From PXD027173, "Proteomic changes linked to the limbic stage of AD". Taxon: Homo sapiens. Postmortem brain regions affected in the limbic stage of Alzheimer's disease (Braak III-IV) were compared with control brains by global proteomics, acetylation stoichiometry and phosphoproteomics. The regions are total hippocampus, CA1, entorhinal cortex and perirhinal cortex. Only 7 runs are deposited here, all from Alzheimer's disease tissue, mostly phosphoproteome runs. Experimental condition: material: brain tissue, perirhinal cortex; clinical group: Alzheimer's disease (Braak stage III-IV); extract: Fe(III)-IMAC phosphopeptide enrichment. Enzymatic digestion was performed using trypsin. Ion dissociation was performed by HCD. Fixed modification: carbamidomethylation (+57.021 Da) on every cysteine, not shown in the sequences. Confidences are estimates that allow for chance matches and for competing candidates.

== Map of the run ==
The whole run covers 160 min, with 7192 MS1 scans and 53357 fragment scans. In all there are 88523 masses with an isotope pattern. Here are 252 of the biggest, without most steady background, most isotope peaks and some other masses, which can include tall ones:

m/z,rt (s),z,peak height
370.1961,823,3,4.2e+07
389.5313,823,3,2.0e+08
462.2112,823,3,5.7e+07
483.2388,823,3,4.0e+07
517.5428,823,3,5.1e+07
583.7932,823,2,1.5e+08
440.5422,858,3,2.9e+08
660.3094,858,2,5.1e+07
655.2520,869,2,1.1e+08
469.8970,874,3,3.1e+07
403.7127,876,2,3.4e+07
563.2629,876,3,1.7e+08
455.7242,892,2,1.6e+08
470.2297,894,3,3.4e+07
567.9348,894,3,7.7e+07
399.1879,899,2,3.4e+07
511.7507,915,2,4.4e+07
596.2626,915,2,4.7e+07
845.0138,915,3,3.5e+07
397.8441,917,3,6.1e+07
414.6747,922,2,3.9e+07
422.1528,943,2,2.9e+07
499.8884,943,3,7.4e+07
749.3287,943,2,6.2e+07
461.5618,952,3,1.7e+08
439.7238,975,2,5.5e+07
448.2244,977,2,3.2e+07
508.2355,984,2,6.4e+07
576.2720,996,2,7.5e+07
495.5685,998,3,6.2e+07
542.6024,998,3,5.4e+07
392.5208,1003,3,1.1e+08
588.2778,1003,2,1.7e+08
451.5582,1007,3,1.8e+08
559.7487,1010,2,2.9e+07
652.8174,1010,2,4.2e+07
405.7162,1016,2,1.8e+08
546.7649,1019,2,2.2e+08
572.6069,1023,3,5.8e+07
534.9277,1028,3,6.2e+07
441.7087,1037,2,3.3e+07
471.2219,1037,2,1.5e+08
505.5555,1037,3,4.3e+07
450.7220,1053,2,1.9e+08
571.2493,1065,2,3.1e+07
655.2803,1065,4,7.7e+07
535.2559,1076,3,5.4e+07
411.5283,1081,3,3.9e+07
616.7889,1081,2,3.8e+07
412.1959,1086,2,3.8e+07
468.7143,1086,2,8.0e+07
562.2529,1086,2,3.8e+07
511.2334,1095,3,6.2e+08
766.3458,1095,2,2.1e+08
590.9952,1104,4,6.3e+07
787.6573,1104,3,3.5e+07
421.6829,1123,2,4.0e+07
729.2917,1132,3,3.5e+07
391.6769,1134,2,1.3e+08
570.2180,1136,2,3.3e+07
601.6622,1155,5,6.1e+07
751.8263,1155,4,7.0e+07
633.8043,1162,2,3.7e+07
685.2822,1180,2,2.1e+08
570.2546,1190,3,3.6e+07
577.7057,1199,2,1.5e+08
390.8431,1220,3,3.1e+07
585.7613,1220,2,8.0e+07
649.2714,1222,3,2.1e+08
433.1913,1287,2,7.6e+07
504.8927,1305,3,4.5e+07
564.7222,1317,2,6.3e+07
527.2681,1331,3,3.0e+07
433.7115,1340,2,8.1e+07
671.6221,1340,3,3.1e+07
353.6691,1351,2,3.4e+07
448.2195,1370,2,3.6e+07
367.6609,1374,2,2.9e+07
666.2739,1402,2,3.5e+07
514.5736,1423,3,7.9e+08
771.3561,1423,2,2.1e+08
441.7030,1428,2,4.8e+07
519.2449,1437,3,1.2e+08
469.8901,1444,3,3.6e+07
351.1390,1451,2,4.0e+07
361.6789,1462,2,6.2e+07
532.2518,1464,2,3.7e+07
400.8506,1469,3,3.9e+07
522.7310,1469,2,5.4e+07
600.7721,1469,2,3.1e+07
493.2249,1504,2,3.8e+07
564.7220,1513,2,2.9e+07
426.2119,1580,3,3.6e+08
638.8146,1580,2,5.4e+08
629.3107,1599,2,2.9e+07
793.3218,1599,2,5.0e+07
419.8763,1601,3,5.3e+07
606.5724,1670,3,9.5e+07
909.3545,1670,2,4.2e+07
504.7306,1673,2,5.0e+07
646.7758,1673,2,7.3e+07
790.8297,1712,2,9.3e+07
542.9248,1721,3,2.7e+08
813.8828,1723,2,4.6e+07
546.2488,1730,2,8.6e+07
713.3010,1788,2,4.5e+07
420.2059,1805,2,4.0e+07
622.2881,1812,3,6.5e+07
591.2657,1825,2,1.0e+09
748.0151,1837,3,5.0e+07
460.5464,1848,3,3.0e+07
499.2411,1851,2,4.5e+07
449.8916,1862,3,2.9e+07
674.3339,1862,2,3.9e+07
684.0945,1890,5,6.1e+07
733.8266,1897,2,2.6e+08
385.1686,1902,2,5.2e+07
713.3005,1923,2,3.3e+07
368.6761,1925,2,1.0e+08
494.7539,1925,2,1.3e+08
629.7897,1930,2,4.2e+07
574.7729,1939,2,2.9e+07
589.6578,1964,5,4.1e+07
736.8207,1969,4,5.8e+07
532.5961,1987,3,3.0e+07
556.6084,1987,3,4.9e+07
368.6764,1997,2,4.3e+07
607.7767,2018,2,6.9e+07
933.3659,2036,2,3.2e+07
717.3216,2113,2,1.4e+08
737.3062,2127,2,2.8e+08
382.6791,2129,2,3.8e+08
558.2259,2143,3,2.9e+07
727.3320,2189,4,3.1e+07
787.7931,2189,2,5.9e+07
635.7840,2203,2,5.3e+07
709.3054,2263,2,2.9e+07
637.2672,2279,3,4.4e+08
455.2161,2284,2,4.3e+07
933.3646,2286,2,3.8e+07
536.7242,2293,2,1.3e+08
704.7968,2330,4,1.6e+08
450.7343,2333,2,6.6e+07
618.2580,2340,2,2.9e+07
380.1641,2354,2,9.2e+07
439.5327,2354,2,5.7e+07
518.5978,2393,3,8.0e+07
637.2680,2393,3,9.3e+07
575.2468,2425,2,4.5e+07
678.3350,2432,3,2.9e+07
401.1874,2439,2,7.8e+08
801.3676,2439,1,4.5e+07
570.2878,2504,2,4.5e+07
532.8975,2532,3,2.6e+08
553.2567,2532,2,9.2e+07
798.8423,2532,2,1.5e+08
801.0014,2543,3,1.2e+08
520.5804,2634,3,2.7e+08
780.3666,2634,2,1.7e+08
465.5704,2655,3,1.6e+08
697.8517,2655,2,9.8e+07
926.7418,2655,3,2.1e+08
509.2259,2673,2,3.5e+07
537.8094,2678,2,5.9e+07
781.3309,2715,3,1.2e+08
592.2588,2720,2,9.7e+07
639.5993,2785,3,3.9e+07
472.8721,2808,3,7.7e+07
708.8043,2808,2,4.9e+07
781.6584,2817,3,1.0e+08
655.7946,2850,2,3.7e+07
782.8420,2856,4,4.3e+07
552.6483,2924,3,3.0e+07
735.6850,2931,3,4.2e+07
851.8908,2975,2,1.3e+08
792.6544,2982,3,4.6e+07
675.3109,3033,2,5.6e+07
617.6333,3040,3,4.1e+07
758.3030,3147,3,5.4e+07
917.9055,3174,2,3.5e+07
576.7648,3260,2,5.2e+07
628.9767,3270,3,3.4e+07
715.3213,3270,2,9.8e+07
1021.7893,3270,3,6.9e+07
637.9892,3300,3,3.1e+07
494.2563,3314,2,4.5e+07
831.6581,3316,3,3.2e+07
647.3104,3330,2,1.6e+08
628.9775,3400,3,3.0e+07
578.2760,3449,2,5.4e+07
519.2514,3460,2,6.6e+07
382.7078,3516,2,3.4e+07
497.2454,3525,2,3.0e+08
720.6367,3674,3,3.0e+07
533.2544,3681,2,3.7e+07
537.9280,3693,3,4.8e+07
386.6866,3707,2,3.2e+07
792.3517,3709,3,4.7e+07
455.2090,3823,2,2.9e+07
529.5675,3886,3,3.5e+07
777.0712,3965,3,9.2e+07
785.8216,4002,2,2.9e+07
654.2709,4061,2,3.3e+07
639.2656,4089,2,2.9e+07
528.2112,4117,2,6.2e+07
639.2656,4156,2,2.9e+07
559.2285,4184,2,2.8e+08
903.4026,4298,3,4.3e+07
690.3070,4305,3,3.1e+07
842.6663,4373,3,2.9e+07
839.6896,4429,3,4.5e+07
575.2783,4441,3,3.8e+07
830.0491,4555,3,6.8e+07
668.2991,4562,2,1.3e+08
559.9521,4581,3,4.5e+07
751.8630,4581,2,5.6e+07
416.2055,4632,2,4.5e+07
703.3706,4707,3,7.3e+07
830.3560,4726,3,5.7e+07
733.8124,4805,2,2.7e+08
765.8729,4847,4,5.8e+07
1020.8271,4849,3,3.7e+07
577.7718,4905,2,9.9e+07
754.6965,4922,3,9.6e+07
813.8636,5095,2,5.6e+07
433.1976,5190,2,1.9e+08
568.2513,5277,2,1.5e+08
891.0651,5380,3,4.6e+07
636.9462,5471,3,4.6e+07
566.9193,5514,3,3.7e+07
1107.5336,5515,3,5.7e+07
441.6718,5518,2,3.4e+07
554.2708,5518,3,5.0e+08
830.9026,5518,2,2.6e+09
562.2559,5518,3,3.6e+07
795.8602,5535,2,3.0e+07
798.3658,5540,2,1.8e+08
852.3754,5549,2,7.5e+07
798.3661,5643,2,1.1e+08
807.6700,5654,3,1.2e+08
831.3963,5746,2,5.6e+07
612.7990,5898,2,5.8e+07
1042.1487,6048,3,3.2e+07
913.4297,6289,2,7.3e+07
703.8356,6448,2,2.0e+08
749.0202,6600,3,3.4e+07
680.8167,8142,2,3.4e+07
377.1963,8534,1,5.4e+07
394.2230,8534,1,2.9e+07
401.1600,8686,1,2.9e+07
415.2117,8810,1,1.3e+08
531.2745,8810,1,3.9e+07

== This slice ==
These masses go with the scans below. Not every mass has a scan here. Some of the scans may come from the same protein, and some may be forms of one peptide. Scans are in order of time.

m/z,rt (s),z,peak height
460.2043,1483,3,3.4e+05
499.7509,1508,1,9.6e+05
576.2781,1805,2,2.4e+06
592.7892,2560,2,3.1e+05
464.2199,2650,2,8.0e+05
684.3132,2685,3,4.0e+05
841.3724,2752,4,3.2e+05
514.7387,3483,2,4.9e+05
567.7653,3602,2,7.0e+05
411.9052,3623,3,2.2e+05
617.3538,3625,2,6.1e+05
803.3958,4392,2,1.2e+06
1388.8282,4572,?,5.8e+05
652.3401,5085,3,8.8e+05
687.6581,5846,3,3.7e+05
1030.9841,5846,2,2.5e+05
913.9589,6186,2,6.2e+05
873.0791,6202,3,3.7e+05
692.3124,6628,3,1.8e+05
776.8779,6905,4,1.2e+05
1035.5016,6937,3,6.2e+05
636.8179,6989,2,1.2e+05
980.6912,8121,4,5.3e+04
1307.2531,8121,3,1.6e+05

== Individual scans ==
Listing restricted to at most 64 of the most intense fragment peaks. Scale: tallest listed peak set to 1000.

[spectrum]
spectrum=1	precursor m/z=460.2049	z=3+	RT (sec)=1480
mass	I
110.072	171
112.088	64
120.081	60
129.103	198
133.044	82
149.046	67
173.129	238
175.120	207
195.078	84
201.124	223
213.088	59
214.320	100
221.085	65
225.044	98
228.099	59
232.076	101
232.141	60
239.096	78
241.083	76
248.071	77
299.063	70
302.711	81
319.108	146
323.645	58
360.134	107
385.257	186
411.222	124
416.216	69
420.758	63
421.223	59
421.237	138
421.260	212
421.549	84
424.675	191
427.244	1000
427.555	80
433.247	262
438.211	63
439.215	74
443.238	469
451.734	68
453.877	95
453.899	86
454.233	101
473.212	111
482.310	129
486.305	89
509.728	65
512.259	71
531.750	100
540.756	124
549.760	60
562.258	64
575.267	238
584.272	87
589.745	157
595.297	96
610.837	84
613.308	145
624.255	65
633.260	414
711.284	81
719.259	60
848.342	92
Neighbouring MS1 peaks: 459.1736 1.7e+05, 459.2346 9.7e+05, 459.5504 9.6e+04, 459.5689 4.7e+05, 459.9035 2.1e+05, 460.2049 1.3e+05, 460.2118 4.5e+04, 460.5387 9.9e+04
What each peak is:
- 175.120: y1 +R
- 232.141: y2 +G
- 443.238: y5 +PGG
- 711.284: y7 +TS[Phospho]
- 848.342: y8 +H
- 424.675: y8++
- 509.728: y10++ +AV
- 589.745: y11++ +C
- 633.260: y12++ +S
- 201.124: b2 +LS
- 512.259: y6-H3PO4
- 613.308: y7-H3PO4
- 540.756: y11-H3PO4++
- 584.272: y12-H3PO4++
- 624.255: y12-H2O++
- 173.129: a2
- 319.108: internal-SCA
- 110.072: immonium H
- 112.088: immonium R-NH3
- 133.044: immonium C(cam)
Top hit: LSCAVHTS[Phospho]PGGGR (98%)
Protein: Phospholipid phosphatase-related protein type 4 (PLPPR4, Q7Z2D5)

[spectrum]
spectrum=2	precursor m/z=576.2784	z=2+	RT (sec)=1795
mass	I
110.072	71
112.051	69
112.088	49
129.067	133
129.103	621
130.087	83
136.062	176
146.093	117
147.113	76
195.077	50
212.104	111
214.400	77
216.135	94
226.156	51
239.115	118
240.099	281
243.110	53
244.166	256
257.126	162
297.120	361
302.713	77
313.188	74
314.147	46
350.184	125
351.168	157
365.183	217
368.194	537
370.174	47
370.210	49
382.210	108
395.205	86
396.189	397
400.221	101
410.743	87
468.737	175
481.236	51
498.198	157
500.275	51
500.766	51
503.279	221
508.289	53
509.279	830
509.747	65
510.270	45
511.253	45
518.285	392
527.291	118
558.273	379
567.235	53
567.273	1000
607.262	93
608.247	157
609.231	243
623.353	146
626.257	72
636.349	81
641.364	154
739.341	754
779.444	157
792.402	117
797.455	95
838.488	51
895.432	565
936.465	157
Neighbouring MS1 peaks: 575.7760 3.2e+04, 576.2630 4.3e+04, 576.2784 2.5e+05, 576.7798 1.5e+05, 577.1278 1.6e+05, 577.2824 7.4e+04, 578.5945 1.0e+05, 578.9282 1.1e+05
What each peak is:
- 147.113: y1 +K
- 244.166: y2 +P
- 498.198: y4 +SS[Phospho]
- 626.257: y5 +Q
- 739.341: y6 +L
- 370.174: y6++
- 895.432: y8 +GV
- 257.126: b2 +QQ
- 314.147: b3 +G
- 129.103: y1-H2O
- 130.087: y1-NH3
- 226.156: y2-H2O
- 313.188: y3-H3PO4
- 400.221: y4-H3PO4
- 608.247: y5-H2O
- 609.231: y5-NH3
- 641.364: y6-H3PO4
- 797.455: y8-H3PO4
- 239.115: b2-H2O
- 240.099: b2-NH3
- 297.120: b3-NH3
- 395.205: b4-H2O
- 396.189: b4-NH3
- 508.289: b5-H2O
- 509.279: b5-NH3
- 636.349: b6-H2O
- 527.291: parent-H3PO4++
- 567.273: parent-H2O++
Top hit: QQGVLQSS[Phospho]PK (95%)
Protein: Phospholipid phosphatase-related protein type 4 (PLPPR4, Q7Z2D5)

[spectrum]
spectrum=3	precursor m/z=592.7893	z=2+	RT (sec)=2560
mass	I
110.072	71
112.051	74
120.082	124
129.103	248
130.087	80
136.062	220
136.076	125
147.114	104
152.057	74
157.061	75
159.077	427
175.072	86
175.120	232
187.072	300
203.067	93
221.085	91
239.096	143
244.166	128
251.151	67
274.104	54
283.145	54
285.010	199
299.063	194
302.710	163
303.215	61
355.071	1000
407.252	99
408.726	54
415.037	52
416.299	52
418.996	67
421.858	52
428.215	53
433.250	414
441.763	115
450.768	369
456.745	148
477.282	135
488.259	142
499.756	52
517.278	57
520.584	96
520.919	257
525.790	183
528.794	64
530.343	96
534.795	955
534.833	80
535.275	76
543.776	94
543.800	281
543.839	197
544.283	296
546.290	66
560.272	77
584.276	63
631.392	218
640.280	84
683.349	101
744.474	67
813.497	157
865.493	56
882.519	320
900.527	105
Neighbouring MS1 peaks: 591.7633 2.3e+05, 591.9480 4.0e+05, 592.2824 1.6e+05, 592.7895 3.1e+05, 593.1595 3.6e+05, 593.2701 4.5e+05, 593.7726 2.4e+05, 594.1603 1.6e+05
What each peak is:
- 175.120: y1 +R
- 303.215: y2 +K
- 416.299: y3 +L
- 530.343: y4 +N
- 631.392: y5 +T
- 744.474: y6 +L
- 499.756: y8++ +SS[Phospho]
- 535.275: y9++ +A
- 187.072: b2 +DA
- 274.104: b3 +S
- 813.497: y7-H3PO4
- 407.252: y7-H3PO4++
- 900.527: y8-H3PO4
- 450.768: y8-H3PO4++
- 456.745: b9-H3PO4++
- 159.077: a2
- 543.800: parent-H3PO4++
- 584.276: parent-NH3++
Top hit: DASS[Phospho]LTNLKR (99%)
Protein: Phospholipid phosphatase-related protein type 4 (PLPPR4, Q7Z2D5)

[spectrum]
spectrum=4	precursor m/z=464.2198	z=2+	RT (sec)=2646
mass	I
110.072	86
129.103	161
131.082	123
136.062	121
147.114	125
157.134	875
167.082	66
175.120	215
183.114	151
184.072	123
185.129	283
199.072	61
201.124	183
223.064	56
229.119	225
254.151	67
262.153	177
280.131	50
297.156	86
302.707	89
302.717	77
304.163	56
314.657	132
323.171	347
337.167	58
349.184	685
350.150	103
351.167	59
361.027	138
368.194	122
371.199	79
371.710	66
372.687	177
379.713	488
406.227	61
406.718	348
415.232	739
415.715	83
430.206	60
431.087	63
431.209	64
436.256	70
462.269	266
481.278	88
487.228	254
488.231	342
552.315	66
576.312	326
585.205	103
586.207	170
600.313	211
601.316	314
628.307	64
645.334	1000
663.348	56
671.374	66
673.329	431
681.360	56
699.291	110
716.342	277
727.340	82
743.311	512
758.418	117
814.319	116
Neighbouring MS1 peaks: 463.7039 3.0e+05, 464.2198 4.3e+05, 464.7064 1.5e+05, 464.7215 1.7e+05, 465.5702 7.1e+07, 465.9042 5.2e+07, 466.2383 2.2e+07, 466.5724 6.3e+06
What each peak is:
- 175.120: y1 +R
- 262.153: y2 +S
- 349.184: y3 +S
- 462.269: y4 +L
- 576.312: y5 +N
- 743.311: y6 +S[Phospho]
- 185.129: b2 +AL
- 645.334: y6-H3PO4
- 323.171: y6-H3PO4++
- 758.418: y7-H3PO4
- 379.713: y7-H3PO4++
- 254.151: b3-H3PO4
- 368.194: b4-H3PO4
- 481.278: b5-H3PO4
- 157.134: a2
- 415.232: parent-H3PO4++
- 183.114: internal-LS-H2O
- 201.124: internal-LS
Top hit: ALS[Phospho]NLSSR (99%)
Protein: Phosphatidate cytidylyltransferase 2 (CDS2, O95674)

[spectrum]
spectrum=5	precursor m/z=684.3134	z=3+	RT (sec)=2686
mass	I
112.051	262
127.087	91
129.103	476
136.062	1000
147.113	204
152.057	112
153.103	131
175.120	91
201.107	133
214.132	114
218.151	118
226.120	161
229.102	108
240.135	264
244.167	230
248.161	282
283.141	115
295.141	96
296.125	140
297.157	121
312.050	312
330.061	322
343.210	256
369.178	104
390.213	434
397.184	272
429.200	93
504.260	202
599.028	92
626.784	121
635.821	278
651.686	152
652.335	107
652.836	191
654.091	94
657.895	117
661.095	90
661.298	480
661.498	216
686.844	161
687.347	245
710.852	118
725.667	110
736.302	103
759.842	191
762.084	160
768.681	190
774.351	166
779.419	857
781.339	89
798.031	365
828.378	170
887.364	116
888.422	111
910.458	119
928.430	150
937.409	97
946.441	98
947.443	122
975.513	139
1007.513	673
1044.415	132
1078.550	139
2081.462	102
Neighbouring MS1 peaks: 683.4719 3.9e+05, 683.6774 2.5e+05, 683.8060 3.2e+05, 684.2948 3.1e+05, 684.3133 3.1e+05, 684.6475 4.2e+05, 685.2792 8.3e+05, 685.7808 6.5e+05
What each peak is:
- 175.120: y1 +R
- 343.210: y3 +PA
- 779.419: y7
- 390.213: y7++
- 910.458: y8 +M
- 1007.513: y9 +P
- 504.260: y9++
- 1078.550: y10 +A
- 652.335: y12++ +PQ
- 283.141: b3 +GPQ
- 397.184: b4 +N
- 1044.415: b10
- 686.844: y13-H3PO4++
- 946.441: b10-H3PO4
- 127.087: a2
- 297.157: internal-PQA
- 687.347: y13-H3PO4++ isotope
Top hit: GPQNPSS[Phospho]PQAPMPTTHPAR (98%)
Protein: Fibroblast growth factor receptor substrate 3 (FRS3, O43559)

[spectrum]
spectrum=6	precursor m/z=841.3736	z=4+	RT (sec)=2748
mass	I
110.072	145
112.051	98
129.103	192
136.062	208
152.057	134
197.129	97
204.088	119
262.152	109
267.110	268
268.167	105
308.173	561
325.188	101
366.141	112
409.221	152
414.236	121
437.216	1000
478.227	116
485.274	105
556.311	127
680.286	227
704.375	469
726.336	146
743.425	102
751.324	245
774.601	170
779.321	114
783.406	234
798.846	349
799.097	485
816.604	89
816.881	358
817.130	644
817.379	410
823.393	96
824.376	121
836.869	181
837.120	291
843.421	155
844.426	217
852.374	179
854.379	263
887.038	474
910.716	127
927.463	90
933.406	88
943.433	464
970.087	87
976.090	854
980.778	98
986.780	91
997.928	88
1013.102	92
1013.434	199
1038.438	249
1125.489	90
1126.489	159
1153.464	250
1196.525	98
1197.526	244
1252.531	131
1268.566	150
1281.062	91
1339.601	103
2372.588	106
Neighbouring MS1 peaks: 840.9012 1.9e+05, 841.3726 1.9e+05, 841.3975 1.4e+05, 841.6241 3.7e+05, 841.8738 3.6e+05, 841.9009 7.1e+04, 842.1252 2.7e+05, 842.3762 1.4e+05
What each peak is:
- 262.152: y2 +SR
- 478.227: y4 +SE
- 680.286: y6 +SD
- 751.324: y7 +A
- 852.374: y8 +T
- 1038.438: y10 +GE
- 1153.464: y11 +D
- 1252.531: y12 +V
- 726.336: y14++ +AK
- 779.321: y21+++
- 887.038: y24+++ +PPE
- 910.716: y25+++ +A
- 976.090: y27+++ +PV
- 798.846: y29++++ +HE
- 816.604: y30++++ +A
- 308.173: b3 +VAH
- 437.216: b4 +E
- 704.375: b7 +PVA
- 933.406: y18-H3PO4++
- 997.928: y19-H3PO4++
- 1281.062: y24-H3PO4++
- 409.221: a4
- 816.881: parent-H3PO4++++
- 836.869: parent-H2O++++
- 837.120: parent-NH3++++
- 197.129: internal-PV
- 267.110: internal-HE
- 268.167: internal-PVA
- 414.236: internal-AKVD
- 110.072: immonium H
- 799.097: y29++++ isotope
- 817.130: parent-H3PO4++++ isotope
- 817.379: parent-H3PO4++++ 2nd isotope
Top hit: VAHEPVAPPEDKES[Phospho]ESEAKVDGETASDSESR (55%); alternatively VAHEPVAPPEDKESES[Phospho]EAKVDGETASDSESR (40%)
These differ only in where the modification sits.
Protein: Phosphatidate cytidylyltransferase 2 (CDS2, O95674)

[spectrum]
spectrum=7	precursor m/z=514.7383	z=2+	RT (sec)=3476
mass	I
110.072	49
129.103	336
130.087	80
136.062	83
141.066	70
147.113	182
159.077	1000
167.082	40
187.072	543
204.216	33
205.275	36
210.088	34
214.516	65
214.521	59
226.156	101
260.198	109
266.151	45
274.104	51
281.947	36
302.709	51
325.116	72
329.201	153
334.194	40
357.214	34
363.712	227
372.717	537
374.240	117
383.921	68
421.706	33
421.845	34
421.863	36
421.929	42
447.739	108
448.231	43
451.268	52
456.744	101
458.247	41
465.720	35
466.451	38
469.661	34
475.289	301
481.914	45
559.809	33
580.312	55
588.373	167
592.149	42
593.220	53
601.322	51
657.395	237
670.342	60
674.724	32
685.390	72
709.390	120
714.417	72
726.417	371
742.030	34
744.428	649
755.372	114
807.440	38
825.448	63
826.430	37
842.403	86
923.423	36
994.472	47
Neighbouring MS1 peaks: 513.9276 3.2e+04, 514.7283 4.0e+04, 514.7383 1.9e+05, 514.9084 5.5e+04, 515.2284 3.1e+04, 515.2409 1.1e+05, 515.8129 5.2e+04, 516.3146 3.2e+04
Relative to scan 3, this peptide measures about 156.10 Da lighter. Shared peaks include scan 3's b2 and b3. Moved by the same mass: scan 3's y2 to 147.113 (y1 here), y3 to 260.198 (y2 here), y4 to 374.240 (y3 here), y5 to 475.289 (y4 here), y6 to 588.373 (y5 here).
What each peak is:
- 147.113: y1 +K
- 260.198: y2 +L
- 374.240: y3 +N
- 475.289: y4 +T
- 588.373: y5 +L
- 755.372: y6 +S[Phospho]
- 842.403: y7 +S
- 421.706: y7++
- 187.072: b2 +DA
- 274.104: b3 +S
- 129.103: y1-H2O
- 130.087: y1-NH3
- 357.214: y3-NH3
- 657.395: y6-H3PO4
- 329.201: y6-H3PO4++
- 744.428: y7-H3PO4
- 372.717: y7-H3PO4++
- 159.077: a2
Top hit: DASS[Phospho]LTNLK (99%)
Protein: Phospholipid phosphatase-related protein type 4 (PLPPR4, Q7Z2D5)

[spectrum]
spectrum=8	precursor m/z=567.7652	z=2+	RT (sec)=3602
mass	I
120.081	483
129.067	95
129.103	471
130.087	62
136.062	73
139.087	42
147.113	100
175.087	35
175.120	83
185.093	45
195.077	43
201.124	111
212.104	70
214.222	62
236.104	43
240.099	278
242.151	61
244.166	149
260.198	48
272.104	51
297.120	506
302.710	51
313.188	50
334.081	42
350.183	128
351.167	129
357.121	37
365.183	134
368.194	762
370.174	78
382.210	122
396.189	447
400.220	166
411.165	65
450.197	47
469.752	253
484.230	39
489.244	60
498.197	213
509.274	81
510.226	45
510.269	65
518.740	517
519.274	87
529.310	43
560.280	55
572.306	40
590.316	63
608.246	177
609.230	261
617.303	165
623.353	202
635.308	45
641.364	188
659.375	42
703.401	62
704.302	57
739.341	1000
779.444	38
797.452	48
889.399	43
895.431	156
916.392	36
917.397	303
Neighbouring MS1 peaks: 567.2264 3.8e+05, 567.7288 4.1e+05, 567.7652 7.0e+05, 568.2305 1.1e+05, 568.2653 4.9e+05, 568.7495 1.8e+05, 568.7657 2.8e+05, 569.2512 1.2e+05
Against scan 2, this peptide measures about 17.03 Da lighter. Recurring here: that scan's y1, y2, y4, y6, y6++ and y8. Moved by the same mass: that scan's b2 to 240.099, b3 to 297.120.
What each peak is:
- 147.113: y1 +K
- 244.166: y2 +P
- 411.165: y3 +S[Phospho]
- 498.197: y4 +S
- 739.341: y6 +LQ
- 370.174: y6++
- 895.431: y8 +GV
- 240.099: b2 +[Gln->pyro-Glu]-QQ
- 297.120: b3 +G
- 396.189: b4 +V
- 509.274: b5 +L
- 129.103: y1-H2O
- 130.087: y1-NH3
- 313.188: y3-H3PO4
- 400.220: y4-H3PO4
- 608.246: y5-H2O
- 609.230: y5-NH3
- 641.364: y6-H3PO4
- 797.452: y8-H3PO4
- 212.104: a2
- 368.194: a4
- 242.151: internal-LQ
Top hit: [Gln->pyro-Glu]-QQGVLQSS[Phospho]PK (99%)
Protein: Phospholipid phosphatase-related protein type 4 (PLPPR4, Q7Z2D5)

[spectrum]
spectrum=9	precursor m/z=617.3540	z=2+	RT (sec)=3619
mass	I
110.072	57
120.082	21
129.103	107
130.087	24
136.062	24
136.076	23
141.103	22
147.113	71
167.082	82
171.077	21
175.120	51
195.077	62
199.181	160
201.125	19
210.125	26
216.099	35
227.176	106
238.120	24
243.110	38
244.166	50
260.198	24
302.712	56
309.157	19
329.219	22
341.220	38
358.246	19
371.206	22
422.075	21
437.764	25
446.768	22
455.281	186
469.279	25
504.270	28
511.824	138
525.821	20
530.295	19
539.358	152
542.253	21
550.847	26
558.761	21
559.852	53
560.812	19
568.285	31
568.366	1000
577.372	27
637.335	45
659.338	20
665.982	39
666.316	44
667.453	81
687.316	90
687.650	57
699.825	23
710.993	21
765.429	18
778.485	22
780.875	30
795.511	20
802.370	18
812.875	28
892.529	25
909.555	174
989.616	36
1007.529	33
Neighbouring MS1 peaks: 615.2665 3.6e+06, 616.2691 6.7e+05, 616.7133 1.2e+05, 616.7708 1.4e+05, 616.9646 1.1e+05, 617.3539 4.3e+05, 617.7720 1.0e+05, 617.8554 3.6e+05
What each peak is:
- 147.113: y1 +K
- 260.198: y2 +L
- 637.335: y5 +PLS[Phospho]
- 765.429: y6 +K
- 1007.529: y8 +NQ
- 504.270: y8++
- 560.812: y9++ +L
- 227.176: b2 +LL
- 341.220: b3 +N
- 469.279: b4 +Q
- 129.103: y1-H2O
- 130.087: y1-NH3
- 329.219: y3-H3PO4
- 539.358: y5-H3PO4
- 667.453: y6-H3PO4
- 795.511: y7-H3PO4
- 909.555: y8-H3PO4
- 455.281: y8-H3PO4++
- 511.824: y9-H3PO4++
- 989.616: b9-H3PO4
- 199.181: a2
- 568.366: parent-H3PO4++
- 243.110: internal-NQ
- 371.206: internal-NQK
Top hit: LLNQKPLS[Phospho]LK (99%)
Protein: E3 ubiquitin-protein ligase LRSAM1 (LRSAM1, Q6UWE0)

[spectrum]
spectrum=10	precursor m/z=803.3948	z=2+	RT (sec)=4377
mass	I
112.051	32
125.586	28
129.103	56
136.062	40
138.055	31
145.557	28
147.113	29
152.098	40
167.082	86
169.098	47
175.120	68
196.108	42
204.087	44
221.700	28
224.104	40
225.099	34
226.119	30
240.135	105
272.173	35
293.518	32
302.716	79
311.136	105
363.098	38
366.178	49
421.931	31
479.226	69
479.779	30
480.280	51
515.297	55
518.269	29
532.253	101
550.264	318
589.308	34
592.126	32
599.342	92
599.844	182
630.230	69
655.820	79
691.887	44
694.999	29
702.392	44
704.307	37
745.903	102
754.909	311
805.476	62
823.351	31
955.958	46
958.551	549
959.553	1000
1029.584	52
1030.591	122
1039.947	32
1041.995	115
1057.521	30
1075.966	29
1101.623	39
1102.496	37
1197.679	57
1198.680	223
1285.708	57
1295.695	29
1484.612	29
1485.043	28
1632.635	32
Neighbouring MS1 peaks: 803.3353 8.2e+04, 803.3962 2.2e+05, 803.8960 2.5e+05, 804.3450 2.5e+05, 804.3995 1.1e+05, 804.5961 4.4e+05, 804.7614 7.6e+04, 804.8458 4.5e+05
What each peak is:
- 175.120: y1 +R
- 272.173: y2 +P
- 958.551: y10
- 479.779: y10++
- 1029.584: y11 +A
- 515.297: y11++
- 1197.679: y13 +PA
- 599.342: y13++
- 224.104: b3-H2O
- 311.136: b4-H3PO4
- 479.226: b6-H3PO4
- 550.264: b7-H3PO4
- 630.230: b7-H2O
- 226.119: internal-APG
- 240.135: internal-PAA
Top hit: GSPS[Phospho]PAAPGPPAGPLPR (70%); alternatively GS[Phospho]PSPAAPGPPAGPLPR (20%)
These differ only in where the modification sits.
Protein: Capping protein, Arp2/3 and myosin-I linker protein 2 (CARMIL2, Q6F5E8)

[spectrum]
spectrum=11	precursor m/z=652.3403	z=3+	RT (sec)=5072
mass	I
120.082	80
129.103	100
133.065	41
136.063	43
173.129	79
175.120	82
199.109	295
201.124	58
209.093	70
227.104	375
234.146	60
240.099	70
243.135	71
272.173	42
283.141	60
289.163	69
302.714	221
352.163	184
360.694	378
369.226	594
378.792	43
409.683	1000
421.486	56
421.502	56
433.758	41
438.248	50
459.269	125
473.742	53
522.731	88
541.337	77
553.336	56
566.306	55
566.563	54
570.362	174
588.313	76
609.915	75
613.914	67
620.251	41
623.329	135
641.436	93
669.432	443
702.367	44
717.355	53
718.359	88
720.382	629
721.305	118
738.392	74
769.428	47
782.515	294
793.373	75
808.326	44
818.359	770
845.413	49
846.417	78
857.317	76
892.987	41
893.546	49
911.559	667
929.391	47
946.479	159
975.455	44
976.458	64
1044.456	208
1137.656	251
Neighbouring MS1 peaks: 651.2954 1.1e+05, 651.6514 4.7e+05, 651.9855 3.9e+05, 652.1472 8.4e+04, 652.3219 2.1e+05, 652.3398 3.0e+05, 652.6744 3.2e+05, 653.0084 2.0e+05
What each peak is:
- 175.120: y1 +R
- 272.173: y2 +P
- 369.226: y3 +P
- 721.305: y6 +GQS[Phospho]
- 818.359: y7 +P
- 409.683: y7++
- 1044.456: y9 +PE
- 522.731: y9++
- 570.362: b5
- 669.432: b6 +V
- 782.515: b7 +I
- 911.559: b8 +E
- 1137.656: b10 +PE
- 438.248: y4-H3PO4
- 566.306: y5-H3PO4
- 623.329: y6-H3PO4
- 720.382: y7-H3PO4
- 360.694: y7-H3PO4++
- 929.391: y8-H2O
- 946.479: y9-H3PO4
- 473.742: y9-H3PO4++
- 553.336: b5-NH3
- 893.546: b8-H2O
- 641.436: a6
- 173.129: internal-LS-CO
- 199.109: internal-EP-CO
- 201.124: internal-LS
- 209.093: internal-EP-H2O
- 227.104: internal-EP
- 243.135: internal-IE
- 283.141: internal-PGQ
Top hit: KLSLQVIEPEPGQS[Phospho]PPR (99%)
Protein: Phospholipid phosphatase-related protein type 4 (PLPPR4, Q7Z2D5)

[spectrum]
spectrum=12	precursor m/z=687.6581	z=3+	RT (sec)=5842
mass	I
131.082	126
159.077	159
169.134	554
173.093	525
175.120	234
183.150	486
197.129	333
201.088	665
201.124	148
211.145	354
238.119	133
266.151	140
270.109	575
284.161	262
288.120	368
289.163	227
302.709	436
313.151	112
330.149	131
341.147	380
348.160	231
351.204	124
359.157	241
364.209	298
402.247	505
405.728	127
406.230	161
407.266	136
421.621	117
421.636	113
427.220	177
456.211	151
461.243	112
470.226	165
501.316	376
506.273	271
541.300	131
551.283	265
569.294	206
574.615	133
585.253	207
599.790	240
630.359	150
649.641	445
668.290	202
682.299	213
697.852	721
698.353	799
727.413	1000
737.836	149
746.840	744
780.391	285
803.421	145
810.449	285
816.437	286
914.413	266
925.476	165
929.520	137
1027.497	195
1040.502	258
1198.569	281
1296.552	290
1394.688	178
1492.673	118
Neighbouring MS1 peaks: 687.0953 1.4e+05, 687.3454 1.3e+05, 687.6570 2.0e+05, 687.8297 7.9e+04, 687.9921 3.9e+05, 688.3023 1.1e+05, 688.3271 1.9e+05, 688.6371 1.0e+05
What each peak is:
- 175.120: y1 +R
- 289.163: y2 +N
- 402.247: y3 +L
- 501.316: y4 +V
- 630.359: y5 +E
- 727.413: y6 +P
- 364.209: y6++
- 1296.552: y11
- 1492.673: y13 +PV
- 746.840: y13++
- 201.088: b2 +AE
- 288.120: b3 +S
- 359.157: b4 +A
- 456.211: b5 +P
- 569.294: b6 +L
- 810.449: y7-H3PO4
- 405.728: y7-H3PO4++
- 925.476: y8-H3PO4
- 1040.502: y9-H3PO4
- 1198.569: y11-H3PO4
- 599.790: y11-H3PO4++
- 1394.688: y13-H3PO4
- 697.852: y13-H3PO4++
- 737.836: y13-H2O++
- 270.109: b3-H2O
- 341.147: b4-H2O
- 551.283: b6-H2O
- 173.093: a2
- 541.300: a6
- 131.082: internal-SA-CO
- 159.077: internal-SA
- 169.134: internal-PV-CO
- 183.150: internal-PL-CO
- 197.129: internal-PV
- 211.145: internal-PL
- 266.151: internal-PVS-H2O
- 284.161: internal-PVS
- 407.266: internal-PLPV
- 470.226: internal-PVSAD
- 585.253: internal-PVSADD
- 698.353: y13-H3PO4++ isotope
Top hit: AESAPLPVSADDT[Phospho]PEVLNR (99%)
Protein: Phosphatidate cytidylyltransferase 2 (CDS2, O95674)

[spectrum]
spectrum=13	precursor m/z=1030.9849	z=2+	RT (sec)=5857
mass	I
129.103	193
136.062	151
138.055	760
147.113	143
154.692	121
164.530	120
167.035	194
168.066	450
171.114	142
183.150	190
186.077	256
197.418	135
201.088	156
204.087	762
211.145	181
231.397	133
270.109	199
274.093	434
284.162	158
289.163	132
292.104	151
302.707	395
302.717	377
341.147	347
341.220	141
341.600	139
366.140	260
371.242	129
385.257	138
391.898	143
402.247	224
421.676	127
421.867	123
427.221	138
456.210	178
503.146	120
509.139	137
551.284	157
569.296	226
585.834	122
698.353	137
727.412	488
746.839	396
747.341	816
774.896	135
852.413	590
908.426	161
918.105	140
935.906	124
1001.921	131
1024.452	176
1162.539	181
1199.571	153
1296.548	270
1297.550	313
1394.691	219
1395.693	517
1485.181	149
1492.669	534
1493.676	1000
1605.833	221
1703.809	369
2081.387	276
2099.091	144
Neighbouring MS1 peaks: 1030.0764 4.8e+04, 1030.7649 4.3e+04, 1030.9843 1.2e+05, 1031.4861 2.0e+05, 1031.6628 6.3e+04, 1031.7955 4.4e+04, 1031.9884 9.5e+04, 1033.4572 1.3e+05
Same neutral mass as scan 12, at another charge and at about the same time. Shared peaks include scan 12's b5, b6, y2, y3, y6, y11, y13 and y13++.
What each peak is:
- 289.163: y2 +NR
- 402.247: y3 +L
- 727.412: y6 +PEV
- 908.426: y7 +T[Phospho]
- 1296.548: y11
- 1492.669: y13 +PV
- 746.839: y13++
- 201.088: b2 +AE
- 456.210: b5 +SAP
- 569.296: b6 +L
- 1394.691: y13-H3PO4
- 270.109: b3-H2O
- 341.147: b4-H2O
- 551.284: b6-H2O
- 284.162: internal-PVS
- 1297.550: y11 isotope
Top hit: AESAPLPVSADDT[Phospho]PEVLNR (90%)
Protein: Phosphatidate cytidylyltransferase 2 (CDS2, O95674)

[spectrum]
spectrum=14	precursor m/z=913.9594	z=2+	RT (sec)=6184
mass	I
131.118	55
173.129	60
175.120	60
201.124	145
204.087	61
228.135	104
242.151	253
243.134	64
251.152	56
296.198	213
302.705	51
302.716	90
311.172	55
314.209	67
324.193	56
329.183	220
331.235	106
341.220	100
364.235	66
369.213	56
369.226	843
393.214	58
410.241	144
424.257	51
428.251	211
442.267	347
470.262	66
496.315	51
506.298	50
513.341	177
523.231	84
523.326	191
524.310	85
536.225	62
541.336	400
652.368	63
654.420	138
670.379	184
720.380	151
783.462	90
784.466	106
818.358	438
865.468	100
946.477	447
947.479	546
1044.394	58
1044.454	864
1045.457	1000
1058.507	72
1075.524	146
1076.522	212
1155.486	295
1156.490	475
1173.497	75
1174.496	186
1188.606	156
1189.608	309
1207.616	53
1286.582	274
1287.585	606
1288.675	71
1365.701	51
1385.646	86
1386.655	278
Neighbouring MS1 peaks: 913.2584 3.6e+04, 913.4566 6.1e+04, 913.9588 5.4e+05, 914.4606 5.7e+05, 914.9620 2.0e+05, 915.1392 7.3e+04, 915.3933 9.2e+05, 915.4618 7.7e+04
Against scan 11, the neutral mass is about 128.09 Da lighter. Shared peaks include that scan's y1, y3, y7 and y9. Moved by the same mass: scan 11's b5 to 442.267 (b4 here), b6 to 541.336 (b5 here), b7 to 654.420 (b6 here), b8 to 783.462 (b7 here).
What each peak is:
- 175.120: y1 +R
- 369.226: y3 +PP
- 536.225: y4 +S[Phospho]
- 818.358: y7 +PGQ
- 1044.454: y9 +PE
- 1173.497: y10 +E
- 1286.582: y11 +I
- 1385.646: y12 +V
- 201.124: b2 +LS
- 314.209: b3 +L
- 442.267: b4 +Q
- 541.336: b5 +V
- 654.420: b6 +I
- 783.462: b7 +E
- 720.380: y7-H3PO4
- 946.477: y9-H3PO4
- 1075.524: y10-H3PO4
- 1155.486: y10-H2O
- 1188.606: y11-H3PO4
- 296.198: b3-H2O
- 424.257: b4-H2O
- 523.326: b5-H2O
- 524.310: b5-NH3
- 173.129: a2
- 513.341: a5
- 228.135: internal-QV
- 242.151: internal-LQ
- 243.134: internal-IE
- 311.172: internal-SLQ-H2O
- 329.183: internal-SLQ
- 341.220: internal-LQV
- 428.251: internal-SLQV
- 470.262: internal-QVIE
- 1045.457: y9 isotope
Top hit: LSLQVIEPEPGQS[Phospho]PPR (99%)
Protein: Phospholipid phosphatase-related protein type 4 (PLPPR4, Q7Z2D5)

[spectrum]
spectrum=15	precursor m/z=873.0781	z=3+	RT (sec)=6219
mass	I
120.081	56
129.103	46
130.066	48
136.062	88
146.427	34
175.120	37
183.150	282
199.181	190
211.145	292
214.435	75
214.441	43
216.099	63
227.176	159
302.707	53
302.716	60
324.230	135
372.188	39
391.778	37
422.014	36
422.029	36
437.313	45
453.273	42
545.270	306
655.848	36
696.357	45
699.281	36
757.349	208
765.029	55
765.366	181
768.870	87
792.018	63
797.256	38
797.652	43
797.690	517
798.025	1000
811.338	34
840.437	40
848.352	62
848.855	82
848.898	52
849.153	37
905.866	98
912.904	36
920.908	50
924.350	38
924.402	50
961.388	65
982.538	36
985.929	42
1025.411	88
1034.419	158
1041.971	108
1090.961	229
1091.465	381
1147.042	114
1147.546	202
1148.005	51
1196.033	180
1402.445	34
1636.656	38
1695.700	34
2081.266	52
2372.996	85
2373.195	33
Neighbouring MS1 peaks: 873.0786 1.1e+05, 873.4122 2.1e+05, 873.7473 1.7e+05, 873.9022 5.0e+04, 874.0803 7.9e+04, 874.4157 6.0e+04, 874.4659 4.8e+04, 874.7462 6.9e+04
What each peak is:
- 175.120: y1 +R
- 545.270: y5
- 757.349: y7 +PD
- 924.350: y8 +S[Phospho]
- 1695.700: y15
- 848.352: y15++
- 905.866: y16++ +D
- 1034.419: y18++ +EQ
- 1090.961: y19++ +L
- 1196.033: y21++ +PI
- 797.690: y21+++
- 227.176: b2 +LL
- 324.230: b3 +P
- 437.313: b4 +I
- 811.338: y14-NH3++
- 920.908: y17-H3PO4++
- 961.388: y17-NH3++
- 1025.411: y18-H2O++
- 1041.971: y19-H3PO4++
- 1147.042: y21-H3PO4++
- 199.181: a2
- 453.273: internal-PILE
- 696.357: internal-PILEQD
- 798.025: y21+++ isotope
- 848.855: y15++ isotope
- 1091.465: y19++ isotope
- 1147.546: y21-H3PO4++ isotope
Top hit: LLPILEQDGIENSRDS[Phospho]PDGPTDR (98%)
Protein: E3 ubiquitin-protein ligase LRSAM1 (LRSAM1, Q6UWE0)

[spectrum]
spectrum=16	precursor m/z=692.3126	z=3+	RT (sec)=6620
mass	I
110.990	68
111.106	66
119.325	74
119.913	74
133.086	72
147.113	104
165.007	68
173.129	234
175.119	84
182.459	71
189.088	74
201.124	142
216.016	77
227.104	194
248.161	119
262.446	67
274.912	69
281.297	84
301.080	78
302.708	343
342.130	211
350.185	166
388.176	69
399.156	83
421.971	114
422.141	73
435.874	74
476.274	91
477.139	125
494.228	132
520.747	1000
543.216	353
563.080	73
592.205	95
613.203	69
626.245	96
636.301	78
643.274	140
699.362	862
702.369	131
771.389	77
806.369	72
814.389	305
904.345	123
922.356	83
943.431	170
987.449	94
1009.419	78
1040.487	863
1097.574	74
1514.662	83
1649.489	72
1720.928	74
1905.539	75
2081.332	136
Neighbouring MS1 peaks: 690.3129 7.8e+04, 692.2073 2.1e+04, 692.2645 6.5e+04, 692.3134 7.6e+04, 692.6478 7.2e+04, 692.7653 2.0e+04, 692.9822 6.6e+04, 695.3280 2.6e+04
What each peak is:
- 175.119: y1 +R
- 699.362: y6
- 350.185: y6++
- 814.389: y7 +D
- 943.431: y8 +E
- 1040.487: y9 +P
- 520.747: y9++
- 987.449: y18++
- 189.088: b2 +TS
- 922.356: b9
- 904.345: b9-H2O
- 173.129: internal-SL-CO
- 201.124: internal-SL
- 227.104: internal-PE
- 342.130: internal-PED
- 477.139: internal-PS[Phospho]PD
Top hit: TSPS[Phospho]PDSLGLPEDPCLGPR (65%); alternatively TSPSPDS[Phospho]LGLPEDPCLGPR (20%); alternatively TS[Phospho]PSPDSLGLPEDPCLGPR (5%)
These differ only in where the modification sits.
Protein: Capping protein, Arp2/3 and myosin-I linker protein 2 (CARMIL2, Q6F5E8)

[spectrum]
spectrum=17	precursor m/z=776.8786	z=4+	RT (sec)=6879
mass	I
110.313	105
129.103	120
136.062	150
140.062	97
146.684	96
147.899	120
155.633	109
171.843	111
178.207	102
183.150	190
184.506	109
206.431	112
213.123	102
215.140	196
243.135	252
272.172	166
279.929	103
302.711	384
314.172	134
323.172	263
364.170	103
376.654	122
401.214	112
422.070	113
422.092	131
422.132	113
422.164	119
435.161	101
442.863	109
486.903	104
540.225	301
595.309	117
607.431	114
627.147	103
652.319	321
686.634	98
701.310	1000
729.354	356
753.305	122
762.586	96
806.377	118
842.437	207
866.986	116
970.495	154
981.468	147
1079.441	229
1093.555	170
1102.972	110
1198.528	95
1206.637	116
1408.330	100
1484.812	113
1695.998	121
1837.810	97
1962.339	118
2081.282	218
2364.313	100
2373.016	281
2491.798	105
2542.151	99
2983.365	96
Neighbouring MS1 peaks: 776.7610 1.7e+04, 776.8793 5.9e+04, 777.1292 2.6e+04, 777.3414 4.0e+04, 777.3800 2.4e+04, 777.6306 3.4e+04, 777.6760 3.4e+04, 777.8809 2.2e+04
What each peak is:
- 401.214: y3 +PER
- 376.654: y6++ +PSS[Phospho]
- 1079.441: y9 +PTE
- 540.225: y9++
- 701.310: y12++ +PPQ
- 806.377: y14++ +PL
- 243.135: b2 +LE
- 314.172: b3 +A
- 595.309: b6 +PPS
- 1093.555: b12
- 1206.637: b13 +L
- 981.468: y9-H3PO4
- 652.319: y12-H3PO4++
- 215.140: a2
- 323.172: internal-PPQ
Top hit: LEAPPSPSLGSGLGTEPLPPQPTEPSS[Phospho]PER (70%); alternatively LEAPPSPSLGSGLGTEPLPPQPTEPS[Phospho]SPER (20%)
These differ only in where the modification sits.
Protein: Capping protein, Arp2/3 and myosin-I linker protein 2 (CARMIL2, Q6F5E8)

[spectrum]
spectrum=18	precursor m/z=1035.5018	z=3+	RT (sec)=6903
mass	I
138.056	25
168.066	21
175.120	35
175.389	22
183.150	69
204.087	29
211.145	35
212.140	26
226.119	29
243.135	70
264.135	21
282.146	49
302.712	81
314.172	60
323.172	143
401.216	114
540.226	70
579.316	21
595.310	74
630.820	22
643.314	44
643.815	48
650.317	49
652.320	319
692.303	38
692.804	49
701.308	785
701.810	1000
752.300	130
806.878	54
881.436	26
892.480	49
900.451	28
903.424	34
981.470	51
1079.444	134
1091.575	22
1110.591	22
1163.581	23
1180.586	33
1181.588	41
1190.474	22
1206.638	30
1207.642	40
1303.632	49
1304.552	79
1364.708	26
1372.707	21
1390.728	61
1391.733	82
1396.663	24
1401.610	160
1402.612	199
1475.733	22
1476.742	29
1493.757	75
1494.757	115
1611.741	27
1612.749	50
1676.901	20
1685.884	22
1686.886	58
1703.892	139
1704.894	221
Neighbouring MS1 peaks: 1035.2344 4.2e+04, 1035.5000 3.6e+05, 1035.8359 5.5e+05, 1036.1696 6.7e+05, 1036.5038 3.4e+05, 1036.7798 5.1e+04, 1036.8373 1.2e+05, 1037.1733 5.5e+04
What each peak is:
- 175.120: y1 +R
- 401.216: y3 +PE
- 752.300: y6 +PSS[Phospho]
- 1079.444: y9 +PTE
- 540.226: y9++
- 1304.552: y11 +PQ
- 1401.610: y12 +P
- 701.308: y12++
- 1611.741: y14 +PL
- 243.135: b2 +LE
- 314.172: b3 +A
- 595.310: b6 +PPS
- 892.480: b9 +PSL
- 1206.638: b13
- 1364.708: b15 +GT
- 1493.757: b16 +E
- 1703.892: b18 +PL
- 981.470: y9-H3PO4
- 1190.474: y10-NH3
- 1303.632: y12-H3PO4
- 652.320: y12-H3PO4++
- 692.303: y12-H2O++
- 1475.733: b16-H2O
- 1685.884: b18-H2O
- 183.150: internal-PL-CO
- 211.145: internal-PL
- 226.119: internal-PQ
- 264.135: internal-PPS-H2O
- 282.146: internal-PPS
- 323.172: internal-PPQ
- 579.316: internal-PPSPSL
- 650.317: internal-PPQPTE
- 692.804: y12-H2O++ isotope
- 701.810: y12++ isotope
- 1207.642: b13 isotope
- 1402.612: y12 isotope
- 1476.742: b16-H2O isotope
- 1494.757: b16 isotope
- 1612.749: y14 isotope
- 1704.894: b18 isotope
Top hit: LEAPPSPSLGSGLGTEPLPPQPTEPSS[Phospho]PER (75%); alternatively LEAPPSPSLGSGLGTEPLPPQPTEPS[Phospho]SPER (15%)
These differ only in where the modification sits.
Protein: Capping protein, Arp2/3 and myosin-I linker protein 2 (CARMIL2, Q6F5E8)

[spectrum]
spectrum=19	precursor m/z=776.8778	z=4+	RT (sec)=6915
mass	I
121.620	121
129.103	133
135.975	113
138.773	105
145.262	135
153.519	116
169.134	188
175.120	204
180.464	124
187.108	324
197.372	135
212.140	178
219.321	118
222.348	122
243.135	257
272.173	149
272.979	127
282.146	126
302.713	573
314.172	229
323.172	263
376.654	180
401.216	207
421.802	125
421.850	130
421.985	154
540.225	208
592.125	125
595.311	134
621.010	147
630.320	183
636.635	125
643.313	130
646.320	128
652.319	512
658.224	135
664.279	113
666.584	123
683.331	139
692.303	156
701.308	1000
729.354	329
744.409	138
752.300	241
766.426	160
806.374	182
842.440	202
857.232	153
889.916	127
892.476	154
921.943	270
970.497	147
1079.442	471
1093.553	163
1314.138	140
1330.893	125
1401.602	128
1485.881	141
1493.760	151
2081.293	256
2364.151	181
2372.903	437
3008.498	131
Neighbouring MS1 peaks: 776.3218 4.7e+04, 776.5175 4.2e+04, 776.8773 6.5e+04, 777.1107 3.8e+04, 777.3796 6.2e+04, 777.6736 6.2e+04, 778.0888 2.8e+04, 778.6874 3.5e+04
What each peak is:
- 175.120: y1 +R
- 401.216: y3 +PE
- 752.300: y6 +PSS[Phospho]
- 376.654: y6++
- 1079.442: y9 +PTE
- 540.225: y9++
- 1401.602: y12 +PPQ
- 701.308: y12++
- 806.374: y14++ +PL
- 243.135: b2 +LE
- 314.172: b3 +A
- 595.311: b6 +PPS
- 892.476: b9 +PSL
- 1093.553: b12 +GSG
- 1493.760: b16
- 652.319: y12-H3PO4++
- 692.303: y12-H2O++
- 282.146: internal-PPS
- 323.172: internal-PPQ
Top hit: LEAPPSPSLGSGLGTEPLPPQPTEPSS[Phospho]PER (75%); alternatively LEAPPSPSLGSGLGTEPLPPQPTEPS[Phospho]SPER (15%)
These differ only in where the modification sits.
Protein: Capping protein, Arp2/3 and myosin-I linker protein 2 (CARMIL2, Q6F5E8)

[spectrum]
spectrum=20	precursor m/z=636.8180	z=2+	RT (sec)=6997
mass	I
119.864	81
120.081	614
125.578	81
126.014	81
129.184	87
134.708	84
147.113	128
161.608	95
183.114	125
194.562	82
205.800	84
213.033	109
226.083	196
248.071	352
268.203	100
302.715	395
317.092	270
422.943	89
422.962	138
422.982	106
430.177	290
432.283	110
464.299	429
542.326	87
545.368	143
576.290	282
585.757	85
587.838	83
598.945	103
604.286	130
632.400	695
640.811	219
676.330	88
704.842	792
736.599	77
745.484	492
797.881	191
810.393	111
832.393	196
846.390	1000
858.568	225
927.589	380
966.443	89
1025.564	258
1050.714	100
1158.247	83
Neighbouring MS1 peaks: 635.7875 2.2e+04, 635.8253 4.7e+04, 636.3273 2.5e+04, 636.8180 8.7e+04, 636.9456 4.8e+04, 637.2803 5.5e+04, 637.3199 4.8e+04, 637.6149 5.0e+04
What each peak is:
- 147.113: y1 +K
- 432.283: y4 +ATI
- 545.368: y5 +L
- 632.400: y6 +S
- 745.484: y7 +L
- 858.568: y8 +L
- 1025.564: y9 +S[Phospho]
- 248.071: b2 +SC
- 927.589: y9-H3PO4
- 464.299: y9-H3PO4++
- 317.092: b3-H3PO4
- 430.177: b4-H3PO4
Top hit: SCS[Phospho]LLSLATIK (99%)
Protein: E3 ubiquitin-protein ligase LRSAM1 (LRSAM1, Q6UWE0)

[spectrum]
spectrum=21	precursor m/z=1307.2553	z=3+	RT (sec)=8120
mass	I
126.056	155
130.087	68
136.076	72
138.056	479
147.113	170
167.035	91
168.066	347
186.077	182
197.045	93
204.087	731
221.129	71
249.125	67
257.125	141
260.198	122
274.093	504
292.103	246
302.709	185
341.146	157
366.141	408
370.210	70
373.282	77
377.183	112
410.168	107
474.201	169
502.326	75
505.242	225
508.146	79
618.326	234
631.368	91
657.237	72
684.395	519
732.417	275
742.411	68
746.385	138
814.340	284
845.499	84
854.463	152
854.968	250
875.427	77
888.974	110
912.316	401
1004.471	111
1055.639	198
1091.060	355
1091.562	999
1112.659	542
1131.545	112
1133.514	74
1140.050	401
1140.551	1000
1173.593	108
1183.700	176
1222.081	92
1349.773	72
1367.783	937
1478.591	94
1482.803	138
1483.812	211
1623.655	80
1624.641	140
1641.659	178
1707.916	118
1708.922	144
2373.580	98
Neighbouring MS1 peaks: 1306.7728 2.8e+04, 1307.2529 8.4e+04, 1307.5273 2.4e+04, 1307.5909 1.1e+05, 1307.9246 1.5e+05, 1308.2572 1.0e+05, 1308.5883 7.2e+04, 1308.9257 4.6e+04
What each peak is:
- 147.113: y1 +K
- 260.198: y2 +I
- 373.282: y3 +L
- 502.326: y4 +E
- 631.368: y5 +E
- 732.417: y6 +T
- 845.499: y7 +L
- 1055.639: y9 +PL
- 1112.659: y10 +G
- 1183.700: y11 +A
- 1367.783: y13 +PS
- 684.395: y13++
- 1482.803: y14 +D
- 1707.916: y16 +PQ
- 854.463: y16++
- 1140.050: y21++
- 249.125: b2 +TF
- 377.183: b3 +Q
- 505.242: b4 +Q
- 618.326: b5 +I
- 746.385: b6 +Q
- 875.427: b7 +E
- 1004.471: b8 +E
- 1133.514: b9 +E
- 1478.591: b12 +DDD
- 1641.659: b13 +Y
- 130.087: y1-NH3
- 1349.773: y13-H2O
- 888.974: y17-H3PO4++
- 1091.060: y21-H3PO4++
- 1131.545: y21-NH3++
- 1623.655: b13-H2O
- 1624.641: b13-NH3
- 221.129: a2
- 257.125: internal-QQ
- 341.146: internal-PQD
- 370.210: internal-QQI
- 508.146: internal-S[Phospho]PQD
- 136.076: immonium Y
- 854.968: y16++ isotope
- 1140.551: y21++ isotope
- 1483.812: y14 isotope
- 1708.922: y16 isotope
Top hit: TFQQIQEEEDDDYPGSYS[Phospho]PQDPSAGPLLTEELIK (95%); alternatively TFQQIQEEEDDDYPGS[Phospho]YSPQDPSAGPLLTEELIK (5%)
These differ only in where the modification sits.
Protein: Regulation of nuclear pre-mRNA domain-containing protein 1B (RPRD1B, Q9NQG5)

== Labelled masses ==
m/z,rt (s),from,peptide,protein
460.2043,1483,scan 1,LSCAVHTS[Phospho]PGGGR,PLPPR4
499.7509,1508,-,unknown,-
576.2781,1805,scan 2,QQGVLQSS[Phospho]PK,PLPPR4
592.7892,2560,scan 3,DASS[Phospho]LTNLKR,PLPPR4
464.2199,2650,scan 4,ALS[Phospho]NLSSR,CDS2
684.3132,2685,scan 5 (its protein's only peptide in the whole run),GPQNPSS[Phospho]PQAPMPTTHPAR,FRS3 (rests on one peptide)
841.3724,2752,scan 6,VAHEPVAPPEDKES[Phospho]ESEAKVDGETASDSESR (site uncertain),CDS2
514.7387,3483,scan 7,DASS[Phospho]LTNLK,PLPPR4
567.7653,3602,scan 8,[Gln->pyro-Glu]-QQGVLQSS[Phospho]PK,PLPPR4
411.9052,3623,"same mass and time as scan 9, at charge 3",LLNQKPLS[Phospho]LK,LRSAM1
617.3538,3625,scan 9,LLNQKPLS[Phospho]LK,LRSAM1
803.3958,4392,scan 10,GSPS[Phospho]PAAPGPPAGPLPR (site uncertain),CARMIL2
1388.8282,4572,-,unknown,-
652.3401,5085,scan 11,KLSLQVIEPEPGQS[Phospho]PPR,PLPPR4
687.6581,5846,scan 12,AESAPLPVSADDT[Phospho]PEVLNR,CDS2
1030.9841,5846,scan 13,AESAPLPVSADDT[Phospho]PEVLNR,CDS2
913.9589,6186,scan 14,LSLQVIEPEPGQS[Phospho]PPR,PLPPR4
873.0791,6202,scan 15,LLPILEQDGIENSRDS[Phospho]PDGPTDR,LRSAM1
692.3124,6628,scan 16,TSPS[Phospho]PDSLGLPEDPCLGPR (site uncertain),CARMIL2
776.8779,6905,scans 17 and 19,LEAPPSPSLGSGLGTEPLPPQPTEPSS[Phospho]PER (site uncertain),CARMIL2
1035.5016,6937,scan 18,LEAPPSPSLGSGLGTEPLPPQPTEPSS[Phospho]PER (site uncertain),CARMIL2
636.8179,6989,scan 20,SCS[Phospho]LLSLATIK,LRSAM1
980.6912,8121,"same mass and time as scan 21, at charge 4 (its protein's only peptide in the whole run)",TFQQIQEEEDDDYPGSYS[Phospho]PQDPSAGPLLTEELIK (site uncertain),RPRD1B (rests on one peptide)
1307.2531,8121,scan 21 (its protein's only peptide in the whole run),TFQQIQEEEDDDYPGSYS[Phospho]PQDPSAGPLLTEELIK (site uncertain),RPRD1B (rests on one peptide)

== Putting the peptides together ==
- Scans 1, 2, 3, 7, 8, 11 and 14: 6 peptides of Phospholipid phosphatase-related protein type 4 (PLPPR4, Q7Z2D5). These scans cover residues 29-41, 382-391, 459-475 and 585-594 of its 763 residues.
- Scans 4, 6, 12 and 13: 3 peptides of Phosphatidate cytidylyltransferase 2 (CDS2, O95674). These scans cover residues 8-65 of its 445 residues.
- Scans 9, 15 and 20: 3 peptides of E3 ubiquitin-protein ligase LRSAM1 (LRSAM1, Q6UWE0). These scans cover residues 74-84, 219-241 and 555-564 of its 723 residues.
- Scans 10, 16, 17, 18 and 19: 3 peptides of Capping protein, Arp2/3 and myosin-I linker protein 2 (CARMIL2, Q6F5E8). These scans cover residues 990-1006, 1325-1343 and 1390-1419 of its 1435 residues.